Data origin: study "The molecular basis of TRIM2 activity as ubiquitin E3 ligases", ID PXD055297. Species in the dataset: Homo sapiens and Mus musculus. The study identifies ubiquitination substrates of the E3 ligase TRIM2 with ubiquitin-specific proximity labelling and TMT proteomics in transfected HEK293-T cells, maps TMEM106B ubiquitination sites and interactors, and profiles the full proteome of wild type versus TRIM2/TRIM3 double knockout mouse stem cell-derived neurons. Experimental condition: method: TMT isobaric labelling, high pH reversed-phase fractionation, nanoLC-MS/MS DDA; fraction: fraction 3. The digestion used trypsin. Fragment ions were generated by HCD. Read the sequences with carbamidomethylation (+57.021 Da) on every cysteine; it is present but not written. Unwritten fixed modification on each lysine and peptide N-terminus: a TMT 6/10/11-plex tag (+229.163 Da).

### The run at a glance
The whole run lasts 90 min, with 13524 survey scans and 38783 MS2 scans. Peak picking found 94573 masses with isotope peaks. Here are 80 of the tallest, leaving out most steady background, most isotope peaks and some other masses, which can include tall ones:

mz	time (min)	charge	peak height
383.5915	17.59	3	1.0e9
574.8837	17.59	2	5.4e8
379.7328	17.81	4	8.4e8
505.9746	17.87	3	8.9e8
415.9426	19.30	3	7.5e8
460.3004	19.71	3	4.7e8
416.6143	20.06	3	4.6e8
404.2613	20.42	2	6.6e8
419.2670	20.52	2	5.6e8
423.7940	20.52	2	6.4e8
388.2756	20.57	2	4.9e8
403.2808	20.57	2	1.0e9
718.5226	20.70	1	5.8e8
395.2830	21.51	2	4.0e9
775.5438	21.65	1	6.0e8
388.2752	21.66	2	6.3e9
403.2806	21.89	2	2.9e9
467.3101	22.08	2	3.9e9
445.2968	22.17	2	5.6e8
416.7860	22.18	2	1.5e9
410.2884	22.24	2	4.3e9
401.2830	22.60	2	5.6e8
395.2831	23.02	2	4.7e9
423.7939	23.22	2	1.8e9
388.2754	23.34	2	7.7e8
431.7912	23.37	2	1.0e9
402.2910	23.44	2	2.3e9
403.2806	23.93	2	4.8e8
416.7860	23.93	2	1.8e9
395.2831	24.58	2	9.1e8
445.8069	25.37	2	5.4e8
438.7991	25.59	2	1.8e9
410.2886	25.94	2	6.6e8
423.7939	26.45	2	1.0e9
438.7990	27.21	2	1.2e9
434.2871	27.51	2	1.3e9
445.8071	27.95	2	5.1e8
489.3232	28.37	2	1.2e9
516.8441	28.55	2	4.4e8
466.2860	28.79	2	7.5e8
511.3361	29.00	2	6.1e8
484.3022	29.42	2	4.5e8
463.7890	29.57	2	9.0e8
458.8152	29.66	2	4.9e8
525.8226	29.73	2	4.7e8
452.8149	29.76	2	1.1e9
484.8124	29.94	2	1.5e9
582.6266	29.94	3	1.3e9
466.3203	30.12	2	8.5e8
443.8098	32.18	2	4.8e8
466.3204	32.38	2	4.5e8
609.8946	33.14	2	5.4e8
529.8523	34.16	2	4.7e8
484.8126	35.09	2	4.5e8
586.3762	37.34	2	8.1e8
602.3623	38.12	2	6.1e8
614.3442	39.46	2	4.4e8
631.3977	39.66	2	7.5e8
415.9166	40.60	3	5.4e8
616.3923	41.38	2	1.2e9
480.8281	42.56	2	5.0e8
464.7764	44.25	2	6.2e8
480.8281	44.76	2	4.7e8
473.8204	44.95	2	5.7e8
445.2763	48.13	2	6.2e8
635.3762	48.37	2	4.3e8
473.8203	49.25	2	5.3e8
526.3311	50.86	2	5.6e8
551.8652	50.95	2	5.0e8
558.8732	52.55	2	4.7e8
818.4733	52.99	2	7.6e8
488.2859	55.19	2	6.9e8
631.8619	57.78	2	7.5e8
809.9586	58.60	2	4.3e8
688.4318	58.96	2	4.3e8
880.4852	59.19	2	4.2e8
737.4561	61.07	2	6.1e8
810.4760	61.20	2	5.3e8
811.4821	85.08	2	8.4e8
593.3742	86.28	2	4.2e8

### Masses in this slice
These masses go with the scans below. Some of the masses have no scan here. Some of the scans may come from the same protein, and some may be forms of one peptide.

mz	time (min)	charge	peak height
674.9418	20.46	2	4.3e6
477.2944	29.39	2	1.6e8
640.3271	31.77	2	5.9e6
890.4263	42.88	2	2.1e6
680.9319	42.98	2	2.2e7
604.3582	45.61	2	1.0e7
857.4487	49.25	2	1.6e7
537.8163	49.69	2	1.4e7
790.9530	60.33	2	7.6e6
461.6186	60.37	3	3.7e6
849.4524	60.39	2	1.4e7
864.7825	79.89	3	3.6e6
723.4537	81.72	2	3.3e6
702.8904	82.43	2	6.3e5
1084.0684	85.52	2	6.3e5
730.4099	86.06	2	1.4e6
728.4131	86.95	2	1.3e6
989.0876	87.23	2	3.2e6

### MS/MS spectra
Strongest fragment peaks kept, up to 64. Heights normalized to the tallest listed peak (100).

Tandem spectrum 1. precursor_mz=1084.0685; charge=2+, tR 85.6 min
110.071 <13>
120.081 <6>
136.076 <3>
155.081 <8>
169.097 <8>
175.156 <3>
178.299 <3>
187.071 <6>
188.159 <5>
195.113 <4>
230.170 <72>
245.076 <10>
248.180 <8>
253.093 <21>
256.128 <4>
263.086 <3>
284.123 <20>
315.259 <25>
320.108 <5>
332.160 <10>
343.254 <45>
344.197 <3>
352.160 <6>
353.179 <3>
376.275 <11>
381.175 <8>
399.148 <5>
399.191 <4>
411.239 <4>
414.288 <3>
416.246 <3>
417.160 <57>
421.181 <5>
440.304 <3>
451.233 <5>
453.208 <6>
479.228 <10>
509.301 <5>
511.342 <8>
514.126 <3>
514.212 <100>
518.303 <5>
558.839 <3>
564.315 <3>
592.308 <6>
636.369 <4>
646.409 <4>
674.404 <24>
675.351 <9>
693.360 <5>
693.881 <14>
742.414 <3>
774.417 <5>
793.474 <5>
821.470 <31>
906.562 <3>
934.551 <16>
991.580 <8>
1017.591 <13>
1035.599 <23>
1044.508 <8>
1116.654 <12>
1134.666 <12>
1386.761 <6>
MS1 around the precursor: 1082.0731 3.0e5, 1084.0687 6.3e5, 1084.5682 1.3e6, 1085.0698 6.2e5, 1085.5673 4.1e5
Assigned peaks: y2 at 263.086, y3 at 320.108, y4 at 417.160, y5 at 514.212, b1 at 343.254, b2 at 440.304, b3 at 511.342, b4 at 674.404, b5 at 821.470, b6 at 934.551, b7 at 1035.599, b8 at 1134.666, b9²⁺ at 636.369, b10 at 1386.761, b10²⁺ at 693.881, b11²⁺ at 742.414, y2-H2O at 245.076, y4-H2O at 399.148, b7-H2O at 1017.591, b8-H2O at 1116.654, a1 at 315.259, a4 at 646.409, a5 at 793.474, a6 at 906.562, internal-PG at 155.081, internal-PA at 169.097, internal-GE at 187.071, internal-PP at 195.113, internal-HD at 253.093, internal-DPA at 284.123, internal-PAY at 332.160, internal-VHD at 352.160, internal-PPGE at 381.175, internal-HDPA at 421.181, internal-TVHD at 453.208, internal-PAYF at 479.228, internal-PAYFI at 592.308, internal-PAYFIT at 693.360, imm. H at 110.071, imm. F at 120.081, imm. Y at 136.076, cleaved tag at 230.170
Possible identities: {"IPAYFITVHDPAVPPGED": 0.99}
From: Valine--tRNA ligase (Vars1, Q9Z1Q9)

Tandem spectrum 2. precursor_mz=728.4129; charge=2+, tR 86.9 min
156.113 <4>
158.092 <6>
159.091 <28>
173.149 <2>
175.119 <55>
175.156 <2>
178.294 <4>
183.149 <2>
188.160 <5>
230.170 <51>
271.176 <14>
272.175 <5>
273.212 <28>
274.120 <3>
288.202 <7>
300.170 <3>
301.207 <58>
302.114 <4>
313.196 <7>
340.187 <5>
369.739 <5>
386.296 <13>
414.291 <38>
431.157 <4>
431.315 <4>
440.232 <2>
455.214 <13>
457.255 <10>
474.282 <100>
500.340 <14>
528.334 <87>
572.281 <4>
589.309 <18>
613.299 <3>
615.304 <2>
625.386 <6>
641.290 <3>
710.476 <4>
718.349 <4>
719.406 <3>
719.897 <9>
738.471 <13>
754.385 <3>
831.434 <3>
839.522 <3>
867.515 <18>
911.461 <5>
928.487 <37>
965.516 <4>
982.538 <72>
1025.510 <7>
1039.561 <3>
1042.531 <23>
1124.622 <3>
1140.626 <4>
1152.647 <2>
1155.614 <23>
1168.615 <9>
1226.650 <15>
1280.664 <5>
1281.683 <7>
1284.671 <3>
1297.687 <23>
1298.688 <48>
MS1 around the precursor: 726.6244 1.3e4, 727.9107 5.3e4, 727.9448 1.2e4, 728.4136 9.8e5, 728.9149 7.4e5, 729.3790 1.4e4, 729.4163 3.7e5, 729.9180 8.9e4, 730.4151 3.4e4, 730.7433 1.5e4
Assigned peaks: y1 at 175.119, y2 at 288.202, y3 at 474.282, y4 at 589.309, y5 at 718.349, y6 at 831.434, y7 at 928.487, y8 at 1042.531, y9 at 1155.614, b1 at 301.207, b2 at 414.291, b3 at 528.334, b4 at 625.386, b5 at 738.471, b6 at 867.515, b7 at 982.538, b8 at 1168.615, y1-NH3 at 158.092, y2-NH3 at 271.176, y3-NH3 at 457.255, y4-NH3 at 572.281, y7-NH3 at 911.461, y8-NH3 at 1025.510, b7-NH3 at 965.516, a1 at 273.212, a2 at 386.296, a3 at 500.340, a5 at 710.476, a6 at 839.522, a8 at 1140.626, prec-H2O²⁺ at 719.406, prec-NH3²⁺ at 719.897, internal-WL-CO at 272.175, internal-DW-CO at 274.120, internal-WL at 300.170, internal-DW at 302.114, internal-PLE at 340.187, internal-EDW at 431.157, internal-PLED at 455.214, internal-PLEDW at 641.290, imm. W at 159.091, cleaved tag at 230.170
Possible identities: {"ALNPLEDWLR": 0.99}
From: Valine--tRNA ligase (Vars1, Q9Z1Q9)

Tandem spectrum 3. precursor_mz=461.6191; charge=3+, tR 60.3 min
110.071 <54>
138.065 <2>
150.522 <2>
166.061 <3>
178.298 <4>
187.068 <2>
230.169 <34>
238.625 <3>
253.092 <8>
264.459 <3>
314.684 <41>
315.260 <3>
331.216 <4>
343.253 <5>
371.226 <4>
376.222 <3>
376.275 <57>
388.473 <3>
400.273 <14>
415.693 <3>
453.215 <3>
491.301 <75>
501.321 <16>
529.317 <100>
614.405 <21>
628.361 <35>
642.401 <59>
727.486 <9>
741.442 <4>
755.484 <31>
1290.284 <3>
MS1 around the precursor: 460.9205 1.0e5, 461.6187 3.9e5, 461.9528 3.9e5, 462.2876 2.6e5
Assigned peaks: y1 at 376.275, y2 at 491.301, y3 at 628.361, y3²⁺ at 314.684, y4 at 741.442, y4²⁺ at 371.226, b1 at 343.253, b2 at 400.273, b3 at 529.317, b4 at 642.401, b5 at 755.484, a1 at 315.260, a3 at 501.321, a4 at 614.405, a5 at 727.486, internal-HD at 253.092, imm. H at 110.071, cleaved tag at 230.169
Possible identities: {"LGELLHDK": 0.99}
From: N-alpha-acetyltransferase 35, NatC auxiliary subunit (Naa35, Q6PHQ8)

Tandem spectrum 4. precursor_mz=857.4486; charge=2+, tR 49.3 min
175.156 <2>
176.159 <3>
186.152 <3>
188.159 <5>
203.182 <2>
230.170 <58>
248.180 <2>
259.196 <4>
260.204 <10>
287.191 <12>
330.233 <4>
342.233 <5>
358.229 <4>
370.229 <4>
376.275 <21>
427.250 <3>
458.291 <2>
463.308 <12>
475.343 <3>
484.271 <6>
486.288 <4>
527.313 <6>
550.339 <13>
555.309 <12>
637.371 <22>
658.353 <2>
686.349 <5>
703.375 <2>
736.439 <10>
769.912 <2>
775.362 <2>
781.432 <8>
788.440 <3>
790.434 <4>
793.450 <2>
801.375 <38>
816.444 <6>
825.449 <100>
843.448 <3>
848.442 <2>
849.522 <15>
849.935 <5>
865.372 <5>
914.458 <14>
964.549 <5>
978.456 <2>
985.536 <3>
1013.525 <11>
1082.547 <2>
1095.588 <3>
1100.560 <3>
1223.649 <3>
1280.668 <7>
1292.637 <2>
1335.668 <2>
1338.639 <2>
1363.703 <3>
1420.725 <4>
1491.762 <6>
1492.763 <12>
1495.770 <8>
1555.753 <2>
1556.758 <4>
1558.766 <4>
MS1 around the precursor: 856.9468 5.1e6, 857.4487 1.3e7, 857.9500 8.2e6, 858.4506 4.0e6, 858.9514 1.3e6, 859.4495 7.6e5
Assigned peaks: y1 at 376.275, y2 at 463.308, y3 at 550.339, y4 at 637.371, y5 at 736.439, y6 at 849.522, y7 at 964.549, y8 at 1095.588, y10 at 1223.649, y11 at 1280.668, b1 at 287.191, b7 at 865.372, b8 at 978.456, y12-CH4SO at 1363.703, b2-CH4SO at 370.229, b3-CH4SO at 427.250, b4-CH4SO at 484.271, b5-CH4SO at 555.309, b6-CH4SO at 686.349, b7-CH4SO at 801.375, b8-CH4SO at 914.458, b9-CH4SO at 1013.525, b10-CH4SO at 1100.560, a1 at 259.196, prec-CH4SO²⁺ at 825.449, prec-H2O²⁺ at 848.442, cleaved tag at 230.170
Possible identities: {"GM(+15.99)GGAMDLVSSSK": 0.99}
From: Succinyl-CoA:3-ketoacid coenzyme A transferase 1, mitochondrial (Oxct1, Q9D0K2)

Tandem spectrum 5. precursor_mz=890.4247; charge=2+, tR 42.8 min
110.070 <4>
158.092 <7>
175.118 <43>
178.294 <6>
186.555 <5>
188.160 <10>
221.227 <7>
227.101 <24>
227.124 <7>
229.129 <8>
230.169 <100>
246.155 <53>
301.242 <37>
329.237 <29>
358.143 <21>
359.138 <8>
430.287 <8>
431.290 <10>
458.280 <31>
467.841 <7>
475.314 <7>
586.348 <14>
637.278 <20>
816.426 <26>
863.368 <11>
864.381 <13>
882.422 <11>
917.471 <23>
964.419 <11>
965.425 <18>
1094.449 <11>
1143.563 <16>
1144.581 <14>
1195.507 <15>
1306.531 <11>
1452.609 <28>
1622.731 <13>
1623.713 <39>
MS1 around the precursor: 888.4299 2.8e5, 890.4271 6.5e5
Assigned peaks: y1 at 175.118, y2 at 246.155, y5 at 637.278, y7 at 863.368, y8 at 964.419, b1 at 329.237, b2 at 458.280, b5 at 816.426, b6 at 917.471, b8 at 1143.563, y1-NH3 at 158.092, y2-NH3 at 229.129, a1 at 301.242, a2 at 430.287, internal-PE at 227.101, internal-PEM at 358.143, cleaved tag at 230.169
Possible identities: {"VEQTETPEMMEAR": 0.99}
From: DNA mismatch repair protein Msh6 (Msh6, P54276)

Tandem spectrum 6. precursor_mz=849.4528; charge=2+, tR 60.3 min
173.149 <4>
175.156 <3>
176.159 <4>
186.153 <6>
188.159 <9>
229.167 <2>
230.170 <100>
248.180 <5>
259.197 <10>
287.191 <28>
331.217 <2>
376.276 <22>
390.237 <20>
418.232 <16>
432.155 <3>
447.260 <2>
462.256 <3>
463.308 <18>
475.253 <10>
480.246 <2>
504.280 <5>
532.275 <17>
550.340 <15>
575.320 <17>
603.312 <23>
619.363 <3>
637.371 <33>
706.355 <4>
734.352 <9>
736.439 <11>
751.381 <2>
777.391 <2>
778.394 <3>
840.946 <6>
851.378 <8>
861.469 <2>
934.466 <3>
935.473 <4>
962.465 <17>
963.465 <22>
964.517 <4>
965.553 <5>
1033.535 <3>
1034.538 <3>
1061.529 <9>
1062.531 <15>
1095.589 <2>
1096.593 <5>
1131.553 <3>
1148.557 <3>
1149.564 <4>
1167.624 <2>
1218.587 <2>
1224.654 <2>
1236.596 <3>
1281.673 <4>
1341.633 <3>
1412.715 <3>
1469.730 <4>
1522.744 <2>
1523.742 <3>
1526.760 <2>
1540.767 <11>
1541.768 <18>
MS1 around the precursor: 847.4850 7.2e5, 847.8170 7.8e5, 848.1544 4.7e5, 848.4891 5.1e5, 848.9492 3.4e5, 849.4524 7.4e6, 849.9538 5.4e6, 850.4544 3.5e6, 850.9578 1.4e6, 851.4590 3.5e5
Against scan 4, this peptide measures about 15.99 Da lighter. The peaks in common include scan 4's b1, y1, y2, y3, y4, y5 and y8. Moved by the same mass: scan 4's b8 to 962.465.
Assigned peaks: y1 at 376.276, y2 at 463.308, y3 at 550.340, y4 at 637.371, y5 at 736.439, y8 at 1095.589, y12²⁺ at 706.355, b1 at 287.191, b2 at 418.232, b3 at 475.253, b4 at 532.275, b5 at 603.312, b6 at 734.352, b8 at 962.465, b9 at 1061.529, b10 at 1148.557, y4-H2O at 619.363, a1 at 259.197, a2 at 390.237, a3 at 447.260, a4 at 504.280, a5 at 575.320, a8 at 934.466, a9 at 1033.535, prec-NH3²⁺ at 840.946, cleaved tag at 230.170, a8 iso1 at 935.473
Possible identities: {"GMGGAMDLVSSSK": 0.99}
From: Succinyl-CoA:3-ketoacid coenzyme A transferase 1, mitochondrial (Oxct1, Q9D0K2)

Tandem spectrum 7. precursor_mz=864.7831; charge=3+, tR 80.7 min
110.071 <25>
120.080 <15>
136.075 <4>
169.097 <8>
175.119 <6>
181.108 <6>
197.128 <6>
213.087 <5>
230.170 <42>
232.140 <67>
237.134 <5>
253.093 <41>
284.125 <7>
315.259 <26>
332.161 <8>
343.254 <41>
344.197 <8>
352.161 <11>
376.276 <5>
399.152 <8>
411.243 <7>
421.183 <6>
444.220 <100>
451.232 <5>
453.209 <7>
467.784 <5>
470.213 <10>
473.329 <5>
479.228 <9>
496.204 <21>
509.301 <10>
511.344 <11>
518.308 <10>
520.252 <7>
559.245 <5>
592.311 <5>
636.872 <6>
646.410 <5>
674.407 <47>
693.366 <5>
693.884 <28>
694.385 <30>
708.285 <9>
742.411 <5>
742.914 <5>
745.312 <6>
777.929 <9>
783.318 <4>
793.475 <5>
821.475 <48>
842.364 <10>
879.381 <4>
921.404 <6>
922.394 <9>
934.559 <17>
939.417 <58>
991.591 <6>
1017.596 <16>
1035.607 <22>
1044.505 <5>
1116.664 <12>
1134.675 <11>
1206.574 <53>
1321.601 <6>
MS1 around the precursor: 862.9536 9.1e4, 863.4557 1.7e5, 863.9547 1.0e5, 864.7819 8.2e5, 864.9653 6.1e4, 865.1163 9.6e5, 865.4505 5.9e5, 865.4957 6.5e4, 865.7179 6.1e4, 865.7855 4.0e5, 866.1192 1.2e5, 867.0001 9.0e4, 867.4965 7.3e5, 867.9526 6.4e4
Against scan 1, this peptide measures about 425.21 Da heavier. Shared peaks include scan 1's b3, b4, b5, b6, b7, b8, b10²⁺ and b11²⁺. Moved by the same mass: scan 1's y3 to 745.312 (y7 here), y4 to 842.364 (y8 here), y5 to 939.417 (y9 here).
Assigned peaks: y1 at 175.119, y2 at 232.140, y4 at 444.220, y5 at 559.245, y7 at 745.312, y8 at 842.364, y9 at 939.417, y9²⁺ at 470.213, y12 at 1206.574, y13 at 1321.601, b1 at 343.254, b3 at 511.344, b4 at 674.407, b5 at 821.475, b6 at 934.559, b7 at 1035.607, b8 at 1134.675, b10²⁺ at 693.884, b11²⁺ at 742.411, b12²⁺ at 777.929, y9-H2O at 921.404, y9-NH3 at 922.394, b7-H2O at 1017.596, b8-H2O at 1116.664, a1 at 315.259, a4 at 646.410, a5 at 793.475, internal-PA at 169.097, internal-VP at 197.128, internal-DP at 213.087, internal-VH at 237.134, internal-HD at 253.093, internal-DPA at 284.125, internal-PAY at 332.161, internal-VHD at 352.161, internal-PGED at 399.152, internal-HDPA at 421.183, internal-TVHD at 453.209, internal-PAYF at 479.228, internal-PPGED at 496.204, internal-PAYFI at 592.311, imm. H at 110.071, imm. F at 120.080, imm. Y at 136.075, cleaved tag at 230.170, b10²⁺ iso1 at 694.385, b11²⁺ iso1 at 742.914
Possible identities: {"IPAYFITVHDPAVPPGEDPDGR": 0.99}
From: Valine--tRNA ligase (Vars1, Q9Z1Q9)

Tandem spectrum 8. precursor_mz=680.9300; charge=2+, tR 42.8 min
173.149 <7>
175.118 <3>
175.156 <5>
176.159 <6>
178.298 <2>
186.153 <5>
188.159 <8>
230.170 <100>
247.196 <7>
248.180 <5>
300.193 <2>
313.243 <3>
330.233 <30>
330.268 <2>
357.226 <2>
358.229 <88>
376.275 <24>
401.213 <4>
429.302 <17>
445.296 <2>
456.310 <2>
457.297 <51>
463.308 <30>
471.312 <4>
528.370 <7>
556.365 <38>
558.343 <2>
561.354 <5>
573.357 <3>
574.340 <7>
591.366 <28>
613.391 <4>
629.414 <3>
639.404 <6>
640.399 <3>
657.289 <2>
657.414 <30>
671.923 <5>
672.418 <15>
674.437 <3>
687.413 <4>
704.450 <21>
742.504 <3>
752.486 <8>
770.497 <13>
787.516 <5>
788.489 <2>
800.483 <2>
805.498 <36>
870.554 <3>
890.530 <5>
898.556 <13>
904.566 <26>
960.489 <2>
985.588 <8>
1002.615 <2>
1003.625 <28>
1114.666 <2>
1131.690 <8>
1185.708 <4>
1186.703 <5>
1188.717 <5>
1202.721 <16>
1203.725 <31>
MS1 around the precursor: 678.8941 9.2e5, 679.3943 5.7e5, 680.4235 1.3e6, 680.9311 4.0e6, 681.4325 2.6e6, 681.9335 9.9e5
Assigned peaks: y1 at 376.275, y2 at 463.308, y3 at 591.366, y4 at 704.450, y5 at 805.498, y6 at 904.566, y7 at 1003.625, b1 at 358.229, b2 at 457.297, b3 at 556.365, b4 at 657.414, b5 at 770.497, b6 at 898.556, b7 at 985.588, y2-H2O at 445.296, y3-H2O at 573.357, y3-NH3 at 574.340, b4-H2O at 639.404, b5-H2O at 752.486, a1 at 330.233, a2 at 429.302, a3 at 528.370, a4 at 629.414, a5 at 742.504, prec-H2O²⁺ at 671.923, prec-NH3²⁺ at 672.418, internal-VVT at 300.193, cleaved tag at 230.170
Possible identities: {"QVVTLQSK": 0.99}
From: DNA mismatch repair protein Msh6 (Msh6, P54276)
Another precursor seems to contribute: QLSQLGQK, 2+, precursor 680.42. Ions: b2 at 471.312, b3 at 558.343, y3 at 561.354, y4 at 674.437, y7 at 1002.615

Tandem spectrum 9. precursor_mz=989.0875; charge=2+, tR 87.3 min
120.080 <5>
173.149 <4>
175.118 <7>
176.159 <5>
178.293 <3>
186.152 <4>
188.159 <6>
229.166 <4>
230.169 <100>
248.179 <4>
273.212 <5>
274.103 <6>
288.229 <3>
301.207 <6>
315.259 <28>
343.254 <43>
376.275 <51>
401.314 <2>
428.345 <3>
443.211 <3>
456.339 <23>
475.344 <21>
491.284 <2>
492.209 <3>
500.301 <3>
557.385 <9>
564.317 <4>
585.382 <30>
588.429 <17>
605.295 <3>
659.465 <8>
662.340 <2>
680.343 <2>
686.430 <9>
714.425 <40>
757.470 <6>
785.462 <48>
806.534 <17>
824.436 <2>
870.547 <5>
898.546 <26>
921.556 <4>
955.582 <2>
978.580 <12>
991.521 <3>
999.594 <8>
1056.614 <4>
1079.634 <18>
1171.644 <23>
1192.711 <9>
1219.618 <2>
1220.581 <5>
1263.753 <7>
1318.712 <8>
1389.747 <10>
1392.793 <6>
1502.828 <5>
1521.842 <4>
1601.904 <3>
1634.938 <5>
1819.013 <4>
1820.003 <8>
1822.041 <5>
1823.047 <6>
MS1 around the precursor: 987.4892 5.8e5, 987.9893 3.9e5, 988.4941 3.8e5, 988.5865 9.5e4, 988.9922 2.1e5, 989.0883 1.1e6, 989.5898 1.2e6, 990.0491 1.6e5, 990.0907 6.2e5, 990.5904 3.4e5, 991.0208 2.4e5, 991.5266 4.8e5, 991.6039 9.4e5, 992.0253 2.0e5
Assigned peaks: y1 at 376.275, y2 at 475.344, y3 at 588.429, y4 at 659.465, y5 at 806.534, y6 at 921.556, y7 at 978.580, y8 at 1079.634, y9 at 1192.711, y10 at 1263.753, y11 at 1392.793, y12 at 1521.842, b1 at 343.254, b2 at 456.339, b3 at 585.382, b4 at 714.425, b5 at 785.462, b6 at 898.546, b7 at 999.594, b8 at 1056.614, b9 at 1171.644, b10 at 1318.712, b11 at 1389.747, b12 at 1502.828, b13 at 1601.904, a1 at 315.259, a2 at 428.345, a3 at 557.385, a4 at 686.430, a5 at 757.470, a6 at 870.547, internal-TGD at 274.103, internal-LEEA at 443.211, imm. F at 120.080, cleaved tag at 230.169
Possible identities: {"ILEEAITGDFALVK": 0.99}
From: Succinyl-CoA:3-ketoacid coenzyme A transferase 1, mitochondrial (Oxct1, Q9D0K2)

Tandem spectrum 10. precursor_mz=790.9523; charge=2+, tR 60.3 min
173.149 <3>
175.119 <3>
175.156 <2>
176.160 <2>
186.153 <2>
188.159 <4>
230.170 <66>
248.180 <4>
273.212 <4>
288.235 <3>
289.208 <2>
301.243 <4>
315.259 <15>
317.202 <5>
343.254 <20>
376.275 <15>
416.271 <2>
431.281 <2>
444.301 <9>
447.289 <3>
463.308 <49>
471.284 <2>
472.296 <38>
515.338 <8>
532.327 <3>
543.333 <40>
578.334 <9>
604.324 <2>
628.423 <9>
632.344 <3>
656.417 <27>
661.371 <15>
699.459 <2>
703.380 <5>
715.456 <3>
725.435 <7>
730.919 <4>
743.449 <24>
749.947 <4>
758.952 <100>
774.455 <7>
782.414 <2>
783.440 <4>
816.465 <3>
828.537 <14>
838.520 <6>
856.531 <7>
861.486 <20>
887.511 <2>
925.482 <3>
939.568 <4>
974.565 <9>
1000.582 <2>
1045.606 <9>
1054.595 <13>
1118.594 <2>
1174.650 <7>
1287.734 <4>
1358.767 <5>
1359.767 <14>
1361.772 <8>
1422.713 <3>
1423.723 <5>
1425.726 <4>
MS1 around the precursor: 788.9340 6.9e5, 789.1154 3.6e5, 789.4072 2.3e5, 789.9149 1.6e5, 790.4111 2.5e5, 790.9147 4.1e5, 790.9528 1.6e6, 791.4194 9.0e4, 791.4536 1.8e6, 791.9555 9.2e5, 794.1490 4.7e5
Assigned peaks: y1 at 376.275, y2 at 463.308, y3 at 578.334, y6 at 925.482, b1 at 343.254, b2 at 472.296, b3 at 543.333, b4 at 656.417, b5 at 743.449, b6 at 856.531, b8 at 1118.594, y4-CH4SO at 661.371, y5-CH4SO at 774.455, y6-CH4SO at 861.486, y7-CH4SO at 974.565, y8-CH4SO at 1045.606, y9-CH4SO at 1174.650, b5-H2O at 725.435, b6-H2O at 838.520, b7-CH4SO at 939.568, b8-CH4SO at 1054.595, a1 at 315.259, a2 at 444.301, a3 at 515.338, a4 at 628.423, a5 at 715.456, a6 at 828.537, prec-CH4SO²⁺ at 758.952, cleaved tag at 230.170
Possible identities: {"LEAISIM(+15.99)DSK": 0.99}
From: Valine--tRNA ligase (Vars1, Q9Z1Q9)

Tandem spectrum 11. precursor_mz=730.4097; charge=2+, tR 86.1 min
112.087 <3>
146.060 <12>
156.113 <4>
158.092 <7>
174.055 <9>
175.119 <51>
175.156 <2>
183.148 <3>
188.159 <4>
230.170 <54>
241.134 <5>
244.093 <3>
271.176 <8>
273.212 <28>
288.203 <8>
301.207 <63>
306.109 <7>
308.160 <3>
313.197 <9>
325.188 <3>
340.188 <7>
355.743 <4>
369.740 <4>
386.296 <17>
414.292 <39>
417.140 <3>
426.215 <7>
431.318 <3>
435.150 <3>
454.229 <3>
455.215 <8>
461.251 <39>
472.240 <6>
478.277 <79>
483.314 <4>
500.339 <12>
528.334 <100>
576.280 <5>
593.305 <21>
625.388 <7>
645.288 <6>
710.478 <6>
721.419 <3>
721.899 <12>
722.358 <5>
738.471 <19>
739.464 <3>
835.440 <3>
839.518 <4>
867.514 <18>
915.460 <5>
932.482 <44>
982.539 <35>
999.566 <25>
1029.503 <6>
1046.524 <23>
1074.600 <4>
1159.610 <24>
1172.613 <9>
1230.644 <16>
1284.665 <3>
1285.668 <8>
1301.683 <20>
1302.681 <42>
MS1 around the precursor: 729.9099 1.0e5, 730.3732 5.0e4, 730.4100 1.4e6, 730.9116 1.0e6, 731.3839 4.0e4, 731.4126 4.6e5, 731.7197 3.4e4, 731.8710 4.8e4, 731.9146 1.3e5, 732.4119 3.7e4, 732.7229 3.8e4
Relative to scan 2, this peptide measures about 3.99 Da heavier. Recurring here: scan 2's b2, b3, b4, b5, b6, b7, y1 and y2. Shifted by that mass: that scan's b8 to 1172.613, y3 to 478.277, y4 to 593.305, y7 to 932.482, y8 to 1046.524.
Assigned peaks: y1 at 175.119, y2 at 288.203, y3 at 478.277, y4 at 593.305, y7 at 932.482, y8 at 1046.524, y9 at 1159.610, b1 at 301.207, b2 at 414.292, b3 at 528.334, b4 at 625.388, b5 at 738.471, b6 at 867.514, b7 at 982.539, b8 at 1172.613, y1-NH3 at 158.092, y2-NH3 at 271.176, y3-NH3 at 461.251, y4-NH3 at 576.280, y7-NH3 at 915.460, y8-NH3 at 1029.503, a1 at 273.212, a2 at 386.296, a3 at 500.339, a5 at 710.478, a6 at 839.518, prec-NH3²⁺ at 721.899, internal-DW(+3.99) at 306.109, internal-LNP at 325.188, internal-PLE at 340.188, internal-EDW(+3.99)-H2O at 417.140, internal-EDW(+3.99) at 435.150, internal-NPLE at 454.229, internal-PLED at 455.215, internal-PLEDW(+3.99) at 645.288, imm. R-NH3 at 112.087, cleaved tag at 230.170
Possible identities: {"ALNPLEDW(+3.99)LR": 0.90}
From: Valine--tRNA ligase (Vars1, Q9Z1Q9)

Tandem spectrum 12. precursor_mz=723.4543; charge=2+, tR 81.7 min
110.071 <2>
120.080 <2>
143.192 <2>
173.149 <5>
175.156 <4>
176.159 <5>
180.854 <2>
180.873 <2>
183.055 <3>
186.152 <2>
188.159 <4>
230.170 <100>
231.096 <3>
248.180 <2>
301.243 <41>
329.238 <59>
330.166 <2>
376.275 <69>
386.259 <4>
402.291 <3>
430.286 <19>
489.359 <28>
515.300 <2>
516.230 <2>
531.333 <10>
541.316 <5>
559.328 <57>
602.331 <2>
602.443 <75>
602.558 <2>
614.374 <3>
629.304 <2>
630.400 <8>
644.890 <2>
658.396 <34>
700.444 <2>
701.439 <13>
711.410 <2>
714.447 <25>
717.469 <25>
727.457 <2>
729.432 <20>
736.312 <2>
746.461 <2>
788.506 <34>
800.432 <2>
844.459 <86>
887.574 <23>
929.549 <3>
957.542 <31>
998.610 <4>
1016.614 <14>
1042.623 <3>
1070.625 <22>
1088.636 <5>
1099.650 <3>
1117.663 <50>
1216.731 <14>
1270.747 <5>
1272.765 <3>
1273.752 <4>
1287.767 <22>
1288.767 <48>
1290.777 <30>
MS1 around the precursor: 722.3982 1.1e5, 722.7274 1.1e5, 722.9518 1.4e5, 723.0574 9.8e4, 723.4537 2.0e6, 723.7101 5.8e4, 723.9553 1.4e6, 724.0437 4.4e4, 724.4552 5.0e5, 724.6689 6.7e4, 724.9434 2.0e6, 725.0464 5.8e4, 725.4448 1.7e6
Assigned peaks: y1 at 376.275, y2 at 489.359, y3 at 602.443, y4 at 717.469, y5 at 788.506, y6 at 887.574, y7 at 1016.614, y8 at 1117.663, b1 at 329.238, b2 at 430.286, b3 at 559.328, b4 at 658.396, b5 at 729.432, b6 at 844.459, b7 at 957.542, b8 at 1070.625, y4-NH3 at 700.444, y7-H2O at 998.610, y8-H2O at 1099.650, b3-H2O at 541.316, a1 at 301.243, a2 at 402.291, a3 at 531.333, a4 at 630.400, a5 at 701.439, a7 at 929.549, prec-H2O²⁺ at 714.447, internal-TE at 231.096, internal-TEV at 330.166, cleaved tag at 230.170
Possible identities: {"VTEVADLLK": 0.99}
From: DNA mismatch repair protein Msh6 (Msh6, P54276)

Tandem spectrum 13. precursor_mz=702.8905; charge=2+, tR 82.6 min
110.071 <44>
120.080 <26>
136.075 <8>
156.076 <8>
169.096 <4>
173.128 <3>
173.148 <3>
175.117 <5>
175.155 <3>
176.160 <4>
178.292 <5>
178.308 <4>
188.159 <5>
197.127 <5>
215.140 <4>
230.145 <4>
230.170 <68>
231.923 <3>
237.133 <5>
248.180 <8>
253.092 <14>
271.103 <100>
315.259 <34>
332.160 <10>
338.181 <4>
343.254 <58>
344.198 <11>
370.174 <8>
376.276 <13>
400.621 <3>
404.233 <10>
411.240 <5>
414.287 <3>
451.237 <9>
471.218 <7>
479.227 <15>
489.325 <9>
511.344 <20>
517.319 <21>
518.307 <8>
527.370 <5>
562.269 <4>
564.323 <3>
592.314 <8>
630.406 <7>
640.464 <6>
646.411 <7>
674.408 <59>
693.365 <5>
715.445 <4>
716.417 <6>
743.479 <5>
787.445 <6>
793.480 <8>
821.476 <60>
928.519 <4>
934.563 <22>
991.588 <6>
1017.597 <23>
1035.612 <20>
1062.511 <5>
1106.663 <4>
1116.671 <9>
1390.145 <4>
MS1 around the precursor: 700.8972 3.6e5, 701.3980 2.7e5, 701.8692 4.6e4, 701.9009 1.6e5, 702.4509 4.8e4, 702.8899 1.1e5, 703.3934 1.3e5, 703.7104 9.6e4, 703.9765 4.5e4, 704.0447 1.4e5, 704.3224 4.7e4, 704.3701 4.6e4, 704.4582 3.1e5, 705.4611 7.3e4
Against scan 1, the neutral mass is about 762.36 Da lighter. Shared peaks include scan 1's b1, b3, b4, b5, b6 and b7.
Assigned peaks: y2 at 271.103, y3 at 370.174, y4 at 471.218, y9 at 1062.511, b1 at 343.254, b3 at 511.344, b4 at 674.408, b5 at 821.476, b6 at 934.563, b7 at 1035.612, y2-H2O at 253.092, b7-H2O at 1017.597, b8-H2O at 1116.671, a1 at 315.259, a4 at 646.411, a5 at 793.480, internal-PA at 169.096, internal-IT-H2O at 197.127, internal-IT at 215.140, internal-VH at 237.133, internal-PAY at 332.160, internal-TVH at 338.181, internal-PAYF at 479.227, internal-PAYFI at 592.314, internal-PAYFIT at 693.365, imm. H at 110.071, imm. F at 120.080, imm. Y at 136.075, cleaved tag at 230.170
Possible identities: {"IPAYFITVHD": 0.99}
From: Valine--tRNA ligase (Vars1, Q9Z1Q9)

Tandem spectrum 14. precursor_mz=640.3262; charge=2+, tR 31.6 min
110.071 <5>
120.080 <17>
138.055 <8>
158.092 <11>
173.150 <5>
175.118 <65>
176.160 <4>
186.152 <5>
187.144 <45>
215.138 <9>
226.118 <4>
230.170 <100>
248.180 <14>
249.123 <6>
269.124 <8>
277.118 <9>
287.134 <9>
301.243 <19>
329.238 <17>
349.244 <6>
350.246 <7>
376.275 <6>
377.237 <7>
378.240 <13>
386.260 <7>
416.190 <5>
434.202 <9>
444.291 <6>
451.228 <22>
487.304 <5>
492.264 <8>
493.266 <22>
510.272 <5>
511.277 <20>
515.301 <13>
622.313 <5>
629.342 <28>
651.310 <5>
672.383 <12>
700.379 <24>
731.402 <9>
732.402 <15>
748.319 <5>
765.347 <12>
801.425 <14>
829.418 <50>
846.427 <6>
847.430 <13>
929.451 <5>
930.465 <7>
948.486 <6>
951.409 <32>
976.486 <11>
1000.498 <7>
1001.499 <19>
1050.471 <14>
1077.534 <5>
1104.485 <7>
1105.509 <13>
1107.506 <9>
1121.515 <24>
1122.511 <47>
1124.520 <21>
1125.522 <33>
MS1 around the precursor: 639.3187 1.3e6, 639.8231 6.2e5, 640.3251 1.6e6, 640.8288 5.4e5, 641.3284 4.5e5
Assigned peaks: y1 at 175.118, y3 at 451.228, y5 at 651.310, y6 at 765.347, y8 at 951.409, b1 at 329.238, b2 at 386.260, b3 at 515.301, b4 at 629.342, b5 at 700.379, b6 at 829.418, b7 at 976.486, y1-NH3 at 158.092, y2-NH3 at 287.134, y3-NH3 at 434.202, y6-NH3 at 748.319, a1 at 301.243, a3 at 487.304, a5 at 672.383, a6 at 801.425, imm. F at 120.080, cleaved tag at 230.170
Possible identities: {"VGENAEFER": 0.99}
From: Succinyl-CoA:3-ketoacid coenzyme A transferase 1, mitochondrial (Oxct1, Q9D0K2)

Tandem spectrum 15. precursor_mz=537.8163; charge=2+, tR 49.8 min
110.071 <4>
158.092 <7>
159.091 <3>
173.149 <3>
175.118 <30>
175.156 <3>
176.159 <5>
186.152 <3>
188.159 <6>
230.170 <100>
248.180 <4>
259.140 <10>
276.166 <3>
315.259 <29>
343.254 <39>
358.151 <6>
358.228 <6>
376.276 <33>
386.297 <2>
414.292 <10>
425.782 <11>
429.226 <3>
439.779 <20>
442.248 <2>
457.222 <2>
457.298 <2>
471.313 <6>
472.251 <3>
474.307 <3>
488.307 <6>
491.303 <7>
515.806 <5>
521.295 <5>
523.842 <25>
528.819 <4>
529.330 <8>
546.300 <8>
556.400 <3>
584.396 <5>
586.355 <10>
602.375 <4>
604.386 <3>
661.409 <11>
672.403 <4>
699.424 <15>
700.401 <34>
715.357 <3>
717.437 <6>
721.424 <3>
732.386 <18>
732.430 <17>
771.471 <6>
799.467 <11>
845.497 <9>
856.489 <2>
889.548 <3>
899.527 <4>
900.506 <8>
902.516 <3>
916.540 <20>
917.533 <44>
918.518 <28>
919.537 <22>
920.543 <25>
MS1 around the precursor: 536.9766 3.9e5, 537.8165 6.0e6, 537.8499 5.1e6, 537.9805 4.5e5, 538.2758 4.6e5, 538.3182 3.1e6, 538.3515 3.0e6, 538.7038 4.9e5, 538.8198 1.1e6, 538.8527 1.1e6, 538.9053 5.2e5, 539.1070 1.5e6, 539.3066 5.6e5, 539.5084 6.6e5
Assigned peaks: y1 at 175.118, y2 at 276.166, y5 at 546.300, y6 at 732.386, b1 at 343.254, b2 at 529.330, b3 at 586.355, b4 at 700.401, b5 at 799.467, b6 at 900.506, y1-NH3 at 158.092, y2-NH3 at 259.140, y4-NH3 at 472.251, y6-NH3 at 715.357, a1 at 315.259, a4 at 672.403, a5 at 771.471, prec-H2O²⁺ at 528.819, internal-WGN at 358.151, internal-WGNV at 457.222, imm. W at 159.091, cleaved tag at 230.170
Possible identities: {"IWGNVTR": 0.99}
From: Valine--tRNA ligase (Vars1, Q9Z1Q9)

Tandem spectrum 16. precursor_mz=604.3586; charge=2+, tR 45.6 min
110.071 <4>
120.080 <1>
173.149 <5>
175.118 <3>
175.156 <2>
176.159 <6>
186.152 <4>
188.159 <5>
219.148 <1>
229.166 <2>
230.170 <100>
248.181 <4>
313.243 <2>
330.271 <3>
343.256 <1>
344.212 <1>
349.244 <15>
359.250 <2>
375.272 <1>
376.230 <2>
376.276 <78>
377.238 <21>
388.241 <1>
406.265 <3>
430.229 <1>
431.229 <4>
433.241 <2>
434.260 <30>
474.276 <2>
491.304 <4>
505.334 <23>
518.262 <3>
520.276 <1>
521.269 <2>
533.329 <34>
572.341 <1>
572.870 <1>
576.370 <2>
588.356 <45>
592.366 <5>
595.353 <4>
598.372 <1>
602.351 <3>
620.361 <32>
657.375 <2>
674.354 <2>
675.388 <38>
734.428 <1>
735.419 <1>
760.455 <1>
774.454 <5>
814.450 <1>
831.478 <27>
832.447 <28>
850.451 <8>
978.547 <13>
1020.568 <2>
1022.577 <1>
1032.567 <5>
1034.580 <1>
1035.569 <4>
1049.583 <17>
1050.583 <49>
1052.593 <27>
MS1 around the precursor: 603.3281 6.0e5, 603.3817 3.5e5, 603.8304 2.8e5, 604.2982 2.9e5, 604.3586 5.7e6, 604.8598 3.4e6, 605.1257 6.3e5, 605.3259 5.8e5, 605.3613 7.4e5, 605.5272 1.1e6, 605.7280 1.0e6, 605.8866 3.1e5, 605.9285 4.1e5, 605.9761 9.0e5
Assigned peaks: y1 at 376.276, y2 at 491.304, y3 at 588.356, y4 at 675.388, y5 at 774.454, y6 at 831.478, b1 at 377.238, b2 at 434.260, b3 at 533.329, b4 at 620.361, b6 at 832.447, y1-NH3 at 359.250, y2-NH3 at 474.276, y4-H2O at 657.375, y6-NH3 at 814.450, b4-H2O at 602.351, a1 at 349.244, a2 at 406.265, a3 at 505.334, a4 at 592.366, prec-H2O²⁺ at 595.353, imm. F at 120.080, cleaved tag at 230.170
Possible identities: {"FGVSPDK": 0.99}
From: Valine--tRNA ligase (Vars1, Q9Z1Q9)

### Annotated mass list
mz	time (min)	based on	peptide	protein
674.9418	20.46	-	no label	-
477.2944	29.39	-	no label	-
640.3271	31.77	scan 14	VGENAEFER	Oxct1
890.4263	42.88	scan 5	VEQTETPEMMEAR	Msh6
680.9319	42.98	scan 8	QVVTLQSK	Msh6
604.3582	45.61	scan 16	FGVSPDK	Vars1
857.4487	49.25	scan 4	GM(+15.99)GGAMDLVSSSK	Oxct1
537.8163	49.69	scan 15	IWGNVTR	Vars1
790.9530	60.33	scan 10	LEAISIM(+15.99)DSK	Vars1
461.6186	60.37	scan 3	LGELLHDK	Naa35
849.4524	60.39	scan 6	GMGGAMDLVSSSK	Oxct1
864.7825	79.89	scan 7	IPAYFITVHDPAVPPGEDPDGR	Vars1
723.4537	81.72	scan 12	VTEVADLLK	Msh6
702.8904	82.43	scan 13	IPAYFITVHD	Vars1
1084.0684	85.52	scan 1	IPAYFITVHDPAVPPGED	Vars1
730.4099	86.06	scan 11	ALNPLEDW(+3.99)LR	Vars1
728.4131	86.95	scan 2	ALNPLEDWLR	Vars1
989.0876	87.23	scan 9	ILEEAITGDFALVK	Oxct1

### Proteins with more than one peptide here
- Scans 1, 2, 7, 10, 11, 13, 15 and 16: 7 peptides of Valine--tRNA ligase (Vars1, Q9Z1Q9). These scans cover residues 138-147, 183-189, 608-617, 730-751 and 770-776 of its 1263 residues.
- Scans 4, 6, 9 and 14: 3 peptides of Succinyl-CoA:3-ketoacid coenzyme A transferase 1, mitochondrial (Oxct1, Q9D0K2). These scans cover residues 116-124, 198-211 and 422-434 of its 520 residues.
- Scans 5, 8 and 12: 3 peptides of DNA mismatch repair protein Msh6 (Msh6, P54276). These scans cover residues 482-494, 802-810 and 886-893 of its 1358 residues.